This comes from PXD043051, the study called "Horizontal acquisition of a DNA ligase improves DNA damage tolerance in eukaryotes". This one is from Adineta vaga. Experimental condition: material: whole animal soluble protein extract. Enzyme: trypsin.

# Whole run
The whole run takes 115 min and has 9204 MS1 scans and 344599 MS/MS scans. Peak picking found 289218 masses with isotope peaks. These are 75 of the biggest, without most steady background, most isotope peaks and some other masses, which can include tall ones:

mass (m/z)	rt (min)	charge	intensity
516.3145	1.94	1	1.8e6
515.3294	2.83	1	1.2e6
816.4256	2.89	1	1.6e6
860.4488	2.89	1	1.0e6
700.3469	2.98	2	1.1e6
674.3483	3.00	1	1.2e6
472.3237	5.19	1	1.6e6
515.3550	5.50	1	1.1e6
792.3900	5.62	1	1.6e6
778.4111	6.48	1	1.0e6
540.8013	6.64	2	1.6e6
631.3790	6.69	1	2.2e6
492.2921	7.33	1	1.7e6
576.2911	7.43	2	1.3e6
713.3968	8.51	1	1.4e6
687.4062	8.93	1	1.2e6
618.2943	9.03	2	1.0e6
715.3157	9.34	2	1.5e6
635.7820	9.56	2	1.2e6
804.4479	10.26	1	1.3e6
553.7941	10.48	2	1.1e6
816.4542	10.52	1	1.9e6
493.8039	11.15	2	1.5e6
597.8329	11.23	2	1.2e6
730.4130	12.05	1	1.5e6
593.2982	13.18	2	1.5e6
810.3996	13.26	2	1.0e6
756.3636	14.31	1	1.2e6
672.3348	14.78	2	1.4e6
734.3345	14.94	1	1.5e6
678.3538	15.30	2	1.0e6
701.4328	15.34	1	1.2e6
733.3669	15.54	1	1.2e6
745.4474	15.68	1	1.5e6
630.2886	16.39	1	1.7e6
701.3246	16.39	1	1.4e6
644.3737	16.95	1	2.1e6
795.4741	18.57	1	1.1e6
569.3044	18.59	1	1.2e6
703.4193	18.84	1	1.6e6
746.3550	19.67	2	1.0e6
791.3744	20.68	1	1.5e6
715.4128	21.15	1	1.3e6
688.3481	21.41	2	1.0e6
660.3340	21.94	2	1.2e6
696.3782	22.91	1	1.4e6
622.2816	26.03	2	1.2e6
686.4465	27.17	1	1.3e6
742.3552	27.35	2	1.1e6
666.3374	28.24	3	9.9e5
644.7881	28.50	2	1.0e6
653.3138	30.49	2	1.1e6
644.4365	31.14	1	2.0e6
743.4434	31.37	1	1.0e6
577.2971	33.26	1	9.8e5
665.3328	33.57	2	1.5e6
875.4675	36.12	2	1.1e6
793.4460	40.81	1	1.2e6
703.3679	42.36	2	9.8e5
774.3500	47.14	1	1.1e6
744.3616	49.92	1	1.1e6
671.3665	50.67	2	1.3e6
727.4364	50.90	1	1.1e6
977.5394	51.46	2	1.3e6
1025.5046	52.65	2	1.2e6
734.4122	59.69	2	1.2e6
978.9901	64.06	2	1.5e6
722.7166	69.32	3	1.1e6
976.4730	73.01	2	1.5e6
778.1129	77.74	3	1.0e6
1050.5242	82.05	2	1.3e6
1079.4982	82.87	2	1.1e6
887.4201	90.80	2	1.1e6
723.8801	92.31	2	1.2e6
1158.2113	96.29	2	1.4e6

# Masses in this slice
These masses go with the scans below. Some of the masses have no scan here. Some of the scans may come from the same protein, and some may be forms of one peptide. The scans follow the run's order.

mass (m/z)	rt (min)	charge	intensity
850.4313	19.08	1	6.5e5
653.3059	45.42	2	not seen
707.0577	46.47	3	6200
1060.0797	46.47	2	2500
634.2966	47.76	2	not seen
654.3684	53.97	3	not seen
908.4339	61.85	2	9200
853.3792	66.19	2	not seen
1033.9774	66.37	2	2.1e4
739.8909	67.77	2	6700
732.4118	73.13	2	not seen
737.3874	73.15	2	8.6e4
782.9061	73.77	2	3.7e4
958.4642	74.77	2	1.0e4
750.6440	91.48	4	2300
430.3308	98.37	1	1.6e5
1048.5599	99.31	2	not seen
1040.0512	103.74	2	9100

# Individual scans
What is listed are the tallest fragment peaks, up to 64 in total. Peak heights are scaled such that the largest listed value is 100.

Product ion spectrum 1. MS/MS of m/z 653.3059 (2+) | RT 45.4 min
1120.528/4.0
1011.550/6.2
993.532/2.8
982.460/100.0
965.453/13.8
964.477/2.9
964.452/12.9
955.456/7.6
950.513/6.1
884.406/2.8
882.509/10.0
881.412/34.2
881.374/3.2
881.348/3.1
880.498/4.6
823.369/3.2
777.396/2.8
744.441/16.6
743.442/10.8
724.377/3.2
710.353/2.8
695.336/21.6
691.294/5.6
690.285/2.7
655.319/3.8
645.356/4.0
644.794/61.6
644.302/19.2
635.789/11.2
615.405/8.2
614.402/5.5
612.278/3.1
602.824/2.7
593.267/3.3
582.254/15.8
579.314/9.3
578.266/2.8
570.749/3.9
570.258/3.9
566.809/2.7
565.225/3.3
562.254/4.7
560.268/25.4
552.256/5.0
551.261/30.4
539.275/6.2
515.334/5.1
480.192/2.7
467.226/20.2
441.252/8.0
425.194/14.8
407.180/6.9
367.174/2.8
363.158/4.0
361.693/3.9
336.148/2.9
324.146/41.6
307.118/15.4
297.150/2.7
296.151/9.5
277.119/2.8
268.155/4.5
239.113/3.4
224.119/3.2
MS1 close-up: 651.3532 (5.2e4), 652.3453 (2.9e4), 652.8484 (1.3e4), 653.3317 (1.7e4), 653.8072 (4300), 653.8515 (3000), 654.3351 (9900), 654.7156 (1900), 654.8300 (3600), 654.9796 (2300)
First choice: WHTWIDYER, probability 99%
Protein: S-adenosyl-L-methionine-dependent tRNA 4-demethylwyosine synthase TYW1 (XAT740_LOCUS43349, A0A815XGN5, Adineta ricciae)
Annotation:
internal HT 239.113
a2 296.151
b2 324.146
b3-18 407.180
b3 425.194
y3 467.226
y8-18^2 551.261
y8^2 560.268
y4-17 565.225
y4 582.254
b4-18 593.267
precursor-18^2 644.302
precursor-17^2 644.794
y5 695.336
y6 881.412
y7-18 964.452
y7-18 M+1 965.453
y7 982.460

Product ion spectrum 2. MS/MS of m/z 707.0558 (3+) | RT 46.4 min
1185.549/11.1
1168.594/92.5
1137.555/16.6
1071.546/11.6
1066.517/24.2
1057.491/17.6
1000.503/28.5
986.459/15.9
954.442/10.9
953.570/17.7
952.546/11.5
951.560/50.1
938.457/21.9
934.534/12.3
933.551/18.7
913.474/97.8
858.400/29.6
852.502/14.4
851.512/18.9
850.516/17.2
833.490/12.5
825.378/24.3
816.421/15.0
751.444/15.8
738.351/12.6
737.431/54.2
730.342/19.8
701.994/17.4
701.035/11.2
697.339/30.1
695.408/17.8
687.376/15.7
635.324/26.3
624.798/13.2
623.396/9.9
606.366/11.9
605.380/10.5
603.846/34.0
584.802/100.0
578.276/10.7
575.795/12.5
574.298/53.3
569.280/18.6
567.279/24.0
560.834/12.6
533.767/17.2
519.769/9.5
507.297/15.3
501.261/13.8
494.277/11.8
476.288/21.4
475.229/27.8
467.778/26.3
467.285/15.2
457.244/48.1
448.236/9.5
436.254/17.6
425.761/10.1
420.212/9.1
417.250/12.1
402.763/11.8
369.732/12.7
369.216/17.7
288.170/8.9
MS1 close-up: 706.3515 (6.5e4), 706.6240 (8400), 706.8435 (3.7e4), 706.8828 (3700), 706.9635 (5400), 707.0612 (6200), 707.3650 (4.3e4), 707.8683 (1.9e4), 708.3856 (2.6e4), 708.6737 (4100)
First choice: QKPVAVNITPASPEIVGENR, probability 99%
Protein: CSD domain-containing protein (EDS130_LOCUS24337, A0A814V6Q4, Adineta ricciae)
Annotation:
b7^2 369.216
b8-17^2 417.250
b8^2 425.761
b4-17 436.254
y8-18^2 448.236
y8^2 457.244
b9-18^2 467.285
b9-17^2 467.778
y4 475.229
b9^2 476.288
b5-17 507.297
y5 574.298
y11-18^2 575.795
y11^2 584.802
b12^2 603.846
b6-18 605.380
b6-17 606.366
b6 623.396
y12^2 635.324
y6 687.376
b7 737.431
y7 816.421
b8-17 833.490
b8 850.516
y8 913.474
b9-18 933.551
b9-17 934.534
b9 951.560
y9 1000.503
y10 1071.546
y11 1168.594

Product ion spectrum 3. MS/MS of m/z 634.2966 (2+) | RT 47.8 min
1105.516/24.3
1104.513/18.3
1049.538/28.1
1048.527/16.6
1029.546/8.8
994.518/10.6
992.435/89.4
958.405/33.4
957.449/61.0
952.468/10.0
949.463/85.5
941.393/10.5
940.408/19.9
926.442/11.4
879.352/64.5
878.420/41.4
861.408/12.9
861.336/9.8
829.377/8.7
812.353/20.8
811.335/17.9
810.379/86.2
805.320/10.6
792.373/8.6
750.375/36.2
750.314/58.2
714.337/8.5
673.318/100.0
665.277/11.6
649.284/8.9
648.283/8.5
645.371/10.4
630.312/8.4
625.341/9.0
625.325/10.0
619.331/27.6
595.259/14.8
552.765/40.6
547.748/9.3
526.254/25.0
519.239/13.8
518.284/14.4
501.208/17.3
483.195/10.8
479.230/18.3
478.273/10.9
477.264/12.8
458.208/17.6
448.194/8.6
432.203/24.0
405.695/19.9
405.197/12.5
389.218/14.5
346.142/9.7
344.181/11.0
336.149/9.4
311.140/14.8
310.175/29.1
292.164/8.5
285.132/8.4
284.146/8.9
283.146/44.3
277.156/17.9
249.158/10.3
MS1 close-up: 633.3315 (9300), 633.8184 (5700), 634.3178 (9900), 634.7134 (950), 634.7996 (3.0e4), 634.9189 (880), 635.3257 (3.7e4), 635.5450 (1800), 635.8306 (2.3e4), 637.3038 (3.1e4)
First choice: YFFHFSEYK, probability 99%
Protein: CSD domain-containing protein (EDS130_LOCUS24337, A0A814V6Q4, Adineta ricciae)
Annotation:
a2 283.146
y2-18 292.164
y2 310.175
b2 311.140
y6^2 405.695
internal FFH 432.203
b3 458.208
y7^2 479.230
internal HFSE 501.208
internal FHFS 519.239
y4 526.254
y8^2 552.765
b4 595.259
y5 673.318
y6-18 792.373
y6 810.379
b6 829.377
b7-18 940.408
y7 957.449
b7 958.405
y8 1104.513
y8 M+1 1105.516

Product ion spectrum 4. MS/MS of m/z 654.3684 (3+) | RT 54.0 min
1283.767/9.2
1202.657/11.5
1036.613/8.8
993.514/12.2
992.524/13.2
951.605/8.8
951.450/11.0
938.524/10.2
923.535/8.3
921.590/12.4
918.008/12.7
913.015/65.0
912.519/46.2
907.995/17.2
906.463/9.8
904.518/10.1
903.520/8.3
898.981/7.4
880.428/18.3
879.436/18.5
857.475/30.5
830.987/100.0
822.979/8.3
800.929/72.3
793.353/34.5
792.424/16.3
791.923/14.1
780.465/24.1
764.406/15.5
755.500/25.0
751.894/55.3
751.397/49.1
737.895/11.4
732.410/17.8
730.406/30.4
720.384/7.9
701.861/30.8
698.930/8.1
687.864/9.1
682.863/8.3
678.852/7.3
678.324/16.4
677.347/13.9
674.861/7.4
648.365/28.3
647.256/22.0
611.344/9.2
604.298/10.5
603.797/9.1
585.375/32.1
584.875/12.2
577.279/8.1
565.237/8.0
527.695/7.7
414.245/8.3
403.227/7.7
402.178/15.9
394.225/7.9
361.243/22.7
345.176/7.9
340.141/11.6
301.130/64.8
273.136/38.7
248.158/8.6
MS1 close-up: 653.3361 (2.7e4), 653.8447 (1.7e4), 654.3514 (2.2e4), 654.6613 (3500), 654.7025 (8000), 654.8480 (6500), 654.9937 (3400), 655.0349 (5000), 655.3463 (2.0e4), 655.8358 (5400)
First choice: HYTYLDTVGRPVVVITK, probability 75%
Annotation:
y2 248.158
a2 273.136
b2 301.130
y3 361.243
b3 402.178
internal TVGR 414.245
b4 565.237
y11^2 584.875
b10^2 603.797
b10^2 M+1 604.298
precursor-18^3 648.365
b5 678.324
y13^2 698.930
b12^2 701.861
b13^2 751.397
b13^2 M+1 751.894
y7 755.500
y14^2 780.465
b14-18^2 791.923
b14-17^2 792.424
b6 793.353
b14^2 800.929
y15^2 830.987
b15^2 857.475
b16-18^2 898.981
y16-18^2 903.520
b16^2 907.995
y16^2 912.519
y16^2 M+1 913.015
y9-17 951.605
y12 1283.767

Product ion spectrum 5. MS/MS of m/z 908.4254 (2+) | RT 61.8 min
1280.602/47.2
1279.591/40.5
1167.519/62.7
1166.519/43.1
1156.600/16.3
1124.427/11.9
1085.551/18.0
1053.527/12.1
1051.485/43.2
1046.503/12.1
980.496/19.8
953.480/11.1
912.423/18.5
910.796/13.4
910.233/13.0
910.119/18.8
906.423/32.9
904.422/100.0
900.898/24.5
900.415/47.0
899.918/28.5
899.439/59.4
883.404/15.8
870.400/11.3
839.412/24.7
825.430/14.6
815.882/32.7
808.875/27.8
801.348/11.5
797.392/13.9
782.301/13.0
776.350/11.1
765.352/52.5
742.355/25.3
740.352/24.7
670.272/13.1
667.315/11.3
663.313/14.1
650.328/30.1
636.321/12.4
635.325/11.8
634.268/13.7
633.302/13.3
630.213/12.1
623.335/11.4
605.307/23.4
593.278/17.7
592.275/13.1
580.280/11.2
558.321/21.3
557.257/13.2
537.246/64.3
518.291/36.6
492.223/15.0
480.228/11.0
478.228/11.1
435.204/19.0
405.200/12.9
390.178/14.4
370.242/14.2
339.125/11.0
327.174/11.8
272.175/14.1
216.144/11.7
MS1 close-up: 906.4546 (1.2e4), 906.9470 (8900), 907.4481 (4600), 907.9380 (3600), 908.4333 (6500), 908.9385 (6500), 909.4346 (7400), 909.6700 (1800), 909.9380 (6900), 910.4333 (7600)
First choice: GQFGFIDFPC(cam)EENKK, probability 99%
Protein: CSD domain-containing protein (EDS130_LOCUS24337, A0A814V6Q4, Adineta ricciae)
Annotation:
b4 390.178
y4 518.291
b5 537.246
b6-17 633.302
b6 650.328
y12^2 742.355
b7 765.352
y13^2 815.882
precursor-17^2 899.918
precursor-17^2 M+1 900.415
y7 904.422
b8 912.423
y8 1051.485
y9 1166.519
y10 1279.591
y10 M+1 1280.602

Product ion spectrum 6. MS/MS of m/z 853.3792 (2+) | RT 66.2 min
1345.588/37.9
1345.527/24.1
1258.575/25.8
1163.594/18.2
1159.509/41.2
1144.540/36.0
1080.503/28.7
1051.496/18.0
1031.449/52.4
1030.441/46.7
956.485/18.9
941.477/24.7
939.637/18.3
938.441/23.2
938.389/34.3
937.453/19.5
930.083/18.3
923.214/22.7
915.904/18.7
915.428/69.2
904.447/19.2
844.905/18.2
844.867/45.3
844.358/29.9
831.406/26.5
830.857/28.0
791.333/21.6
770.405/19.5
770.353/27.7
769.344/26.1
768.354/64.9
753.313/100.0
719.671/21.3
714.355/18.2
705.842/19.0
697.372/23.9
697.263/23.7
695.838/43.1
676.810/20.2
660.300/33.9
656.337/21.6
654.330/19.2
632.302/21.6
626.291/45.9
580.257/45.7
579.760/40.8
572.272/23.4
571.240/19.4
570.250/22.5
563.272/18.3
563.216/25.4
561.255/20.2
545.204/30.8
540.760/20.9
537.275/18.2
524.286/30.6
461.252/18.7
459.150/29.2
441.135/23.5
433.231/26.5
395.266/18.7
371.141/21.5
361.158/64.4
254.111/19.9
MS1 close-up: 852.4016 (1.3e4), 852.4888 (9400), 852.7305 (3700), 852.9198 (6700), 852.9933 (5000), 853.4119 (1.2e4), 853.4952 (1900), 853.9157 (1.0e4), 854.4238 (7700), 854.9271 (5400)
First choice: SLC(cam)SDLDFDEYSVR, probability 99%
Protein: Msx2-interacting protein (XAT740_LOCUS41795, A0A815VW02, Adineta ricciae)
Annotation:
b3 361.158
y4 524.286
b5-18 545.204
b5 563.216
y9-18^2 563.272
y9^2 572.272
y12^2 753.313
y6 768.354
b7 791.333
precursor-18^2 844.358
precursor-17^2 844.867
y7 915.428
b8 938.389
y8 1030.441
y8 M+1 1031.449
y10 1258.575
b11 1345.527
y11 1345.588

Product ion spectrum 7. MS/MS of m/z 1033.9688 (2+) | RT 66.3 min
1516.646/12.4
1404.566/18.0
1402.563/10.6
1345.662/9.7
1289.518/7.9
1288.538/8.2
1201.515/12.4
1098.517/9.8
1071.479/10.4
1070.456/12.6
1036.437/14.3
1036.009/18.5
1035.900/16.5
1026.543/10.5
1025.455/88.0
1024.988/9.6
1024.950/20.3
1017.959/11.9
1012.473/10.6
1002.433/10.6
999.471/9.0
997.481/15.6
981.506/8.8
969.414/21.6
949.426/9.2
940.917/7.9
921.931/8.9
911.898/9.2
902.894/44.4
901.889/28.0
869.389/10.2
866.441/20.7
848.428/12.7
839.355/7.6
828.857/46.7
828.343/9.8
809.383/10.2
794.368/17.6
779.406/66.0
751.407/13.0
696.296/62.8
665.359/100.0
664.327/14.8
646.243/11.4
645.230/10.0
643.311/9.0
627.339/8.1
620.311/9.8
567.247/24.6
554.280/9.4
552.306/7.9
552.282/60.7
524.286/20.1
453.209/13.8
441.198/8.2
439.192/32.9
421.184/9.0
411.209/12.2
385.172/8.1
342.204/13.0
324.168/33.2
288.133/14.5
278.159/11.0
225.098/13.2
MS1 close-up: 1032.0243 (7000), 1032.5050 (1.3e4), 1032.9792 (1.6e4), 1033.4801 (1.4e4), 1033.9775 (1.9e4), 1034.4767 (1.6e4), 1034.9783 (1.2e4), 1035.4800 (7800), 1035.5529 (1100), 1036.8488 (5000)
First choice: not identified

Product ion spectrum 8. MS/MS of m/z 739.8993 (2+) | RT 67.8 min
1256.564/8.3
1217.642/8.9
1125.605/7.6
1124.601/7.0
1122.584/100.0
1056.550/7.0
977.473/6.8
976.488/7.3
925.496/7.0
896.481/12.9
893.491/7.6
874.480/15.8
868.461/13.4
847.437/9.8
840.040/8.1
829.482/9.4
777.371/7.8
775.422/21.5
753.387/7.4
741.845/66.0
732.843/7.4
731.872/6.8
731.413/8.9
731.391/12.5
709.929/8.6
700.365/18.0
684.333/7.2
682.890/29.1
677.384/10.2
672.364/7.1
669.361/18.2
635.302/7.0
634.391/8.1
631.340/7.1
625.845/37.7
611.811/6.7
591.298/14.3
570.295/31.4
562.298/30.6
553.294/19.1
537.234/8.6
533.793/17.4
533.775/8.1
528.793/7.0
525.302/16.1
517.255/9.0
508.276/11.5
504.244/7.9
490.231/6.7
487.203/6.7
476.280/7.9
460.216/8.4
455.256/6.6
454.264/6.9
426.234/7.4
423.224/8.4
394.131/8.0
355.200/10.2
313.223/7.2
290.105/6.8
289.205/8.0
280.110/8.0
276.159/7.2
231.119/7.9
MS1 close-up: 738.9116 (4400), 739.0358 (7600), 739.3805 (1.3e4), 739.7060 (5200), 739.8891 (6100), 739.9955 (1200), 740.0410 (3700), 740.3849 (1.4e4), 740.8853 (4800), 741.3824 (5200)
First choice: DLKPENLVFFEK, probability 99%
Protein: SNF-related serine/threonine-protein kinase (EDS130_LOCUS25699, A0A814WUX8, Adineta ricciae)
Annotation:
y2 276.159
internal KPE 355.200
y3 423.224
b4 454.264
b8^2 455.256
b9^2 528.793
internal PENLV 553.294
y4 570.295
y10^2 625.845
y5 669.361
internal PENLVF 700.365
precursor-17^2 731.391
y7 896.481
y9 1122.584

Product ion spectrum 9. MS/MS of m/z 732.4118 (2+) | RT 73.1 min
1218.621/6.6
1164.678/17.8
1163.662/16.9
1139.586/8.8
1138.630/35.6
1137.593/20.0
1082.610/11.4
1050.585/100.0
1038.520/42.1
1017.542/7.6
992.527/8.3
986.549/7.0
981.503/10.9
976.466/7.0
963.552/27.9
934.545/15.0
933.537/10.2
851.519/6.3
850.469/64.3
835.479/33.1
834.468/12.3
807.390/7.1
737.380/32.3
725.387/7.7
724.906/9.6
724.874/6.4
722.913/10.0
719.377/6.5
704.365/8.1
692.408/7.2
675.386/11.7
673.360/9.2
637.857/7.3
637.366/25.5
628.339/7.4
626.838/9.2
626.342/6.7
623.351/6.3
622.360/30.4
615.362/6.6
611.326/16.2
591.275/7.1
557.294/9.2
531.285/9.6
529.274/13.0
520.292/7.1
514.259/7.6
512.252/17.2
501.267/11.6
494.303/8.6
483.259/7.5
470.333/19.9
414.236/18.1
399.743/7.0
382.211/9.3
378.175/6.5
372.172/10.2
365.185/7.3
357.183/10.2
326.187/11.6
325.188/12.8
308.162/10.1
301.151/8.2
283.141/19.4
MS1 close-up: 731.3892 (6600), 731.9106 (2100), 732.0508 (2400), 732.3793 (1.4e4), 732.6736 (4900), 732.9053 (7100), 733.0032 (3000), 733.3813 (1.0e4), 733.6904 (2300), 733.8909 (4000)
First choice: ATQISLLDQSFLK, probability 99%
Protein: CSD domain-containing protein (EDS130_LOCUS24337, A0A814V6Q4, Adineta ricciae)
Annotation:
b3-18 283.141
b3 301.151
b4 414.236
b5-18 483.259
y4 494.303
b5 501.267
y5 622.360
y11-18^2 637.366
y11-17^2 637.857
y6-18 719.377
y6 737.380
y7 850.469
y8 963.552
y9 1050.585
y10 1163.662
Likely interfering peptide: NPIGFVSYNPLLK (2+, m/z 731.41): b3 325.188, b4 382.211, y4 470.333, b5 529.274, y7 834.468, y8 933.537

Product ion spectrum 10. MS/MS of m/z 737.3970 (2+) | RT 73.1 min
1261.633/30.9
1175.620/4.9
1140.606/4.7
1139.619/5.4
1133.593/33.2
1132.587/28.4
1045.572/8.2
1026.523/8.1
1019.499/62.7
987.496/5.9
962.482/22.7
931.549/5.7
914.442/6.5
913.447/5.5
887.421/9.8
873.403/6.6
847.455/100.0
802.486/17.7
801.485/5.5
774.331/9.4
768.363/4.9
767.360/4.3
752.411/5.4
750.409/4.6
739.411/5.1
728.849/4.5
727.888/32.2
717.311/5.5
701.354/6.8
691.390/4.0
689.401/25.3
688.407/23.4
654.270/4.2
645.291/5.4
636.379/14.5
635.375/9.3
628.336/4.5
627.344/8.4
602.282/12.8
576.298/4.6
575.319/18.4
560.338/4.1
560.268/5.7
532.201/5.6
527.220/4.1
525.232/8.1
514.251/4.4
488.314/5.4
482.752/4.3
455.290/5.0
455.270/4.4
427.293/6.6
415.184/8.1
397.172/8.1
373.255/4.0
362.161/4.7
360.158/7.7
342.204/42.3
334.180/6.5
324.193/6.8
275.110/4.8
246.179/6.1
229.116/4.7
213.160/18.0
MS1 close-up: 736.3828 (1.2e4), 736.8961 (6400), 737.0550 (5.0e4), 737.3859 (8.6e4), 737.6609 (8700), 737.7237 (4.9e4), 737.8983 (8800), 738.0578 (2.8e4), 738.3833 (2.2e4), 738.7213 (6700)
First choice: LVELGDPDFIEVK, probability 99%
Protein: S-adenosyl-L-methionine-dependent tRNA 4-demethylwyosine synthase TYW1 (XAT740_LOCUS43349, A0A815XGN5, Adineta ricciae)
Annotation:
b2 213.160
internal VE 229.116
y2 246.179
b3-18 324.193
b3 342.204
internal PDF 360.158
internal ELGD 415.184
a4 427.293
b4 455.290
y4 488.314
internal PDFIE 602.282
b6 627.344
y5 635.375
internal PDFIEV 701.354
y6 750.409
y7 847.455
y8 962.482
y9 1019.499
y10 1132.587
y10 M+1 1133.593
y11 1261.633

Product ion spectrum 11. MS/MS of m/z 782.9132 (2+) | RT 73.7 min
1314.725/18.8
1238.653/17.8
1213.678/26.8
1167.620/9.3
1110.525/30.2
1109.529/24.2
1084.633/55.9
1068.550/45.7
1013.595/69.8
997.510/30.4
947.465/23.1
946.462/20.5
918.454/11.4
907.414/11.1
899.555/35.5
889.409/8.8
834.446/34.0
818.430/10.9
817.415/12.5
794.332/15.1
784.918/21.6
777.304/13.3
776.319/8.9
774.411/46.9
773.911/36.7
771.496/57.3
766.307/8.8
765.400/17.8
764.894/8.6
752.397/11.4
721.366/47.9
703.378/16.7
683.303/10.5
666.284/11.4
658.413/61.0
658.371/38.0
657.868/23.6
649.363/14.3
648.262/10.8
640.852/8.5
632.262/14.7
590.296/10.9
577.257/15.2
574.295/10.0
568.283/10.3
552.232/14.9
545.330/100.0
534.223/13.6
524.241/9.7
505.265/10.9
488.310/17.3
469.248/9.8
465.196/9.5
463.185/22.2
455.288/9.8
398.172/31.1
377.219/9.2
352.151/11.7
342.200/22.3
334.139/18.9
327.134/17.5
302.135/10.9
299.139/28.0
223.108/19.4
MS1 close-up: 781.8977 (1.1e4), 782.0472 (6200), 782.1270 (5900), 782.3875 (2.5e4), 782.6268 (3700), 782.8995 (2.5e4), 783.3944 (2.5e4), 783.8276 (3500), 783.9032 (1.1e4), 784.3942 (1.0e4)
First choice: SYTEANQLLGDIIK, probability 75%
Annotation:
a2 223.108
internal TEA 302.135
b3-18 334.139
internal DII 342.200
b3 352.151
b4-18 463.185
internal YTEA 465.196
y4 488.310
b5-18 534.223
y5 545.330
b5 552.232
b6-18 648.262
y12^2 657.868
y12^2 M+1 658.371
y6 658.413
y7 771.496
precursor-18^2 773.911
precursor-18^2 M+1 774.411
b7-18 776.319
b7-17 777.304
b7 794.332
b8-18 889.409
y8 899.555
b8 907.414
y9 1013.595
y10 1084.633
y11 1213.678
y12 1314.725

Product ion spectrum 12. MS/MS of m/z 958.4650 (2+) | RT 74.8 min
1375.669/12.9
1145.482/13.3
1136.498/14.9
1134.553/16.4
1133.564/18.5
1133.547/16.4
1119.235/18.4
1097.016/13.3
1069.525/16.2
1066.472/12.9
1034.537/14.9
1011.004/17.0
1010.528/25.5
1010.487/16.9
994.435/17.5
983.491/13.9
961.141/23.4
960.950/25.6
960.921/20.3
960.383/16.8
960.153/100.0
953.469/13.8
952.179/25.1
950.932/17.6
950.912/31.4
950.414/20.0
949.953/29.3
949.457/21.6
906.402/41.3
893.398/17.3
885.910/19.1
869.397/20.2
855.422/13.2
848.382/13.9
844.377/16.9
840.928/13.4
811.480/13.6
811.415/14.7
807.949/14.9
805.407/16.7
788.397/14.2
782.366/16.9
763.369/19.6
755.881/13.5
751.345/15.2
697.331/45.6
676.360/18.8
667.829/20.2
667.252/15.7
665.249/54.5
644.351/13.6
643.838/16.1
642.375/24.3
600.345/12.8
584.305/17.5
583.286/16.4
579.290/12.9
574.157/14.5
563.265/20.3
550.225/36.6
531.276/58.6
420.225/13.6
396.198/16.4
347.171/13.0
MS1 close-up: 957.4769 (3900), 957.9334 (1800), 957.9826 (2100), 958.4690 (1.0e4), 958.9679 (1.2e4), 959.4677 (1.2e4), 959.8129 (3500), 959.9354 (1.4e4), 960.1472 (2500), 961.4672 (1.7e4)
First choice: unknown

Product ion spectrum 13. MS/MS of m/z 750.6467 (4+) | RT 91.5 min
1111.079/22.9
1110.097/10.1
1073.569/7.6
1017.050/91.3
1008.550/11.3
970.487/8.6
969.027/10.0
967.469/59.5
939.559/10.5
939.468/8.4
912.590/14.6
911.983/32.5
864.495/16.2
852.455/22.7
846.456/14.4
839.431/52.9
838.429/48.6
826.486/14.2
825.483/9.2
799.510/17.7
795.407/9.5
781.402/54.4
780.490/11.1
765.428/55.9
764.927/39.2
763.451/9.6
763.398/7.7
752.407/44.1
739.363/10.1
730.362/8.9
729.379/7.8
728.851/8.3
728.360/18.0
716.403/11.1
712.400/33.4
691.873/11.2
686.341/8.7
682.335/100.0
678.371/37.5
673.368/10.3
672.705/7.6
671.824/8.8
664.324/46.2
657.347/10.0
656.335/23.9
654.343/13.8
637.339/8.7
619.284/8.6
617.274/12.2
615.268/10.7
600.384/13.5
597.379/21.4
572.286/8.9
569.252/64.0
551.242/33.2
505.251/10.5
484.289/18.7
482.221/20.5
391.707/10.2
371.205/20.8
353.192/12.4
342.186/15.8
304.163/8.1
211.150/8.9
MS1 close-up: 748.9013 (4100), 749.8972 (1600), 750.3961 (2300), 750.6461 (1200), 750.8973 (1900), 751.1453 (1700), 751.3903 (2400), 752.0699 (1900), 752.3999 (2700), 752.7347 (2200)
First choice: HC(cam)ALSLVGEPIMYPHINELIDILHSK, probability 99%
Protein: S-adenosyl-L-methionine-dependent tRNA 4-demethylwyosine synthase TYW1 (XAT740_LOCUS43349, A0A815XGN5, Adineta ricciae)
Annotation:
internal PIM 342.186
y3-18 353.192
y3 371.205
b4 482.221
y4 484.289
internal PIMY 505.251
b5-18 551.242
b5 569.252
y5 597.379
a6 654.343
b6-18 664.324
y17^3 678.371
b6 682.335
y6 712.400
y12^2 716.403
internal PIMYPH 739.363
b20^3 763.398
y13^2 764.927
y13^2 M+1 765.428
b7 781.402
y7 825.483
b8 838.429
b22^3 839.431
y14^2 846.456
y15^2 911.983
a9 939.468
b9 967.469
y17-17^2 1008.550
y17^2 1017.050
y19^2 1110.097

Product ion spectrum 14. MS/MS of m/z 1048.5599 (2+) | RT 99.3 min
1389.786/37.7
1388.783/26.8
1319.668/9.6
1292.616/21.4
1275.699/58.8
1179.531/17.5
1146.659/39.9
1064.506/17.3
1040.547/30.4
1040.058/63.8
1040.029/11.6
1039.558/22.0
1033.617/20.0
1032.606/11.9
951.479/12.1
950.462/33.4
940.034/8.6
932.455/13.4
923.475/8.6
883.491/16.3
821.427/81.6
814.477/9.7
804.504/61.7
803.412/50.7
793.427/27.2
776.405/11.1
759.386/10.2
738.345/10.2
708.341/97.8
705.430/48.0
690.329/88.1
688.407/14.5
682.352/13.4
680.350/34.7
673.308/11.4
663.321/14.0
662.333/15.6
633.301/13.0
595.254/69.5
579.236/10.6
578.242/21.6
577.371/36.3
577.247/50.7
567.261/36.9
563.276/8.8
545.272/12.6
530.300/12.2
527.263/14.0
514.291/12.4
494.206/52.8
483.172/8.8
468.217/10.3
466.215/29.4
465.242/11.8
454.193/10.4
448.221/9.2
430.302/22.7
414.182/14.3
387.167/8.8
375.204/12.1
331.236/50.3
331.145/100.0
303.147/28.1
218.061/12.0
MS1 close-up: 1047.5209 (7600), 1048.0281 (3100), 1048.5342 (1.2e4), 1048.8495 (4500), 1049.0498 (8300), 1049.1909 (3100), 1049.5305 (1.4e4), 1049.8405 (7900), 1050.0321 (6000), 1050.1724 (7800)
First choice: C(cam)GLYTLLENDIVQFVIAK, probability 99%
Protein: a variant or close relative of CSD domain-containing protein (EDS130_LOCUS24337, A0A814V6Q4, Adineta ricciae)
Annotation:
b2 218.061
a3 303.147
b3 331.145
y3 331.236
internal VQF 375.204
y4 430.302
a4 466.215
b4 494.206
a5 567.261
b5-18 577.247
y5 577.371
b5 595.254
y6-17 688.407
b6-18 690.329
y6 705.430
b6 708.341
a7 793.427
b7-18 803.412
y7 804.504
b7 821.427
y15^2 883.491
b8-18 932.455
y16^2 940.034
b8 950.462
y9 1032.606
precursor-18^2 1039.558
precursor-17^2 1040.058
b9 1064.506
y10 1146.659
b10 1179.531
y11 1275.699
b11 1292.616
y12 1388.783
y12 M+1 1389.786

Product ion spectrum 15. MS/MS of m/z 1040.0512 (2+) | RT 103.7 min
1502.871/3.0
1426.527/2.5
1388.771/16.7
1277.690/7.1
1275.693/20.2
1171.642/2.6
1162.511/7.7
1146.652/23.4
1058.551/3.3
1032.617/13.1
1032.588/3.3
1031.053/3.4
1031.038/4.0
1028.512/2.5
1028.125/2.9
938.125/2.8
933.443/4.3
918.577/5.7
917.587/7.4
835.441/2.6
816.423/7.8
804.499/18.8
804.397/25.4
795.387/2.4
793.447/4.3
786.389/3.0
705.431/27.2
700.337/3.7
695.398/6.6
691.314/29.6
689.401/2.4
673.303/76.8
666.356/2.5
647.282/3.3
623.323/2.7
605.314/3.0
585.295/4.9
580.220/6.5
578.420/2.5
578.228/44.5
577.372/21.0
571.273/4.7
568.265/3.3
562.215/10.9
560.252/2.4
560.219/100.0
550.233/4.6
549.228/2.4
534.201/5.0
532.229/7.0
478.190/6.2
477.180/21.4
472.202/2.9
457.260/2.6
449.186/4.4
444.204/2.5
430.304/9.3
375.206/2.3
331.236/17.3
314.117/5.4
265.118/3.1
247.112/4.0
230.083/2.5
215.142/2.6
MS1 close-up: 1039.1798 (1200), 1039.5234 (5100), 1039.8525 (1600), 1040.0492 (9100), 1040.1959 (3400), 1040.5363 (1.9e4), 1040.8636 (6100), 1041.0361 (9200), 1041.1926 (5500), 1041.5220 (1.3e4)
Against scan 14, the neutral mass is about 17.02 Da lighter. Shared peaks include that scan's y4, y5, y6, y7, y9, y10, y11 and y12. Moved by the same mass: that scan's b4 to 477.180, b5 to 578.228, b6 to 691.314, b7 to 804.397, b8 to 933.443.
First choice: C(pyrocam)GLYTLLENDIVQFVIAK, probability 70%
Protein: a variant or close relative of CSD domain-containing protein (EDS130_LOCUS24337, A0A814V6Q4, Adineta ricciae), if the peptide is right
Annotation:
internal YT 265.118
b3 314.117
y3 331.236
internal VQF 375.206
y4 430.304
a4 449.186
internal LEND 472.202
b4 477.180
a5 550.233
b5-18 560.219
y5 577.372
b5 578.228
b6-18 673.303
b6 691.314
y6 705.431
b7-18 786.389
y14-17^2 793.447
b7 804.397
y7 804.499
y8 917.587
b8 933.443
precursor-18^2 1031.038
y9 1032.617
y10 1146.652
b10 1162.511
y11 1275.693
y12 1388.771

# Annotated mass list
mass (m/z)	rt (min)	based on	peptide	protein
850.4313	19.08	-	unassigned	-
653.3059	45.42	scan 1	WHTWIDYER	S-adenosyl-L-methionine-dependent tRNA 4-demethylwyosine synthase TYW1 (A0A815XGN5)
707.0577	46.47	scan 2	QKPVAVNITPASPEIVGENR	CSD domain-containing protein (A0A814V6Q4)
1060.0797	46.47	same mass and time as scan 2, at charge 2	QKPVAVNITPASPEIVGENR	CSD domain-containing protein (A0A814V6Q4)
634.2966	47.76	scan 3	YFFHFSEYK	CSD domain-containing protein (A0A814V6Q4)
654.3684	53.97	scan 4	HYTYLDTVGRPVVVITK (uncertain)	-
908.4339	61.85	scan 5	GQFGFIDFPC(cam)EENKK	CSD domain-containing protein (A0A814V6Q4)
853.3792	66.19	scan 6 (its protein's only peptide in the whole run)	SLC(cam)SDLDFDEYSVR	Msx2-interacting protein (A0A815VW02) (rests on one peptide)
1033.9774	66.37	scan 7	unassigned	-
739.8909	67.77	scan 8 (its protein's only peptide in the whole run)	DLKPENLVFFEK	SNF-related serine/threonine-protein kinase (A0A814WUX8) (rests on one peptide)
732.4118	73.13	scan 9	ATQISLLDQSFLK	CSD domain-containing protein (A0A814V6Q4)
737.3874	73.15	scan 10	LVELGDPDFIEVK	S-adenosyl-L-methionine-dependent tRNA 4-demethylwyosine synthase TYW1 (A0A815XGN5)
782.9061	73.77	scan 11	SYTEANQLLGDIIK (uncertain)	-
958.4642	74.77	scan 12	unassigned	-
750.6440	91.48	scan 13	HC(cam)ALSLVGEPIMYPHINELIDILHSK	S-adenosyl-L-methionine-dependent tRNA 4-demethylwyosine synthase TYW1 (A0A815XGN5)
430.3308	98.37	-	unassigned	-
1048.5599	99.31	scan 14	C(cam)GLYTLLENDIVQFVIAK	a variant or close relative of CSD domain-containing protein (A0A814V6Q4)
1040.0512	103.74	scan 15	C(pyrocam)GLYTLLENDIVQFVIAK (uncertain)	a variant or close relative of CSD domain-containing protein (A0A814V6Q4), if the peptide is right

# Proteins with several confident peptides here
- Scans 1, 10 and 13: 3 peptides of S-adenosyl-L-methionine-dependent tRNA 4-demethylwyosine synthase TYW1 (XAT740_LOCUS43349, A0A815XGN5, Adineta ricciae). These scans cover residues 447-472, 559-571 and 634-642 of its 701 residues.
- Scans 2, 3, 5, 9 and 14: 5 peptides of CSD domain-containing protein (EDS130_LOCUS24337, A0A814V6Q4, Adineta ricciae) or of its close relatives. Scan 15 may belong here too.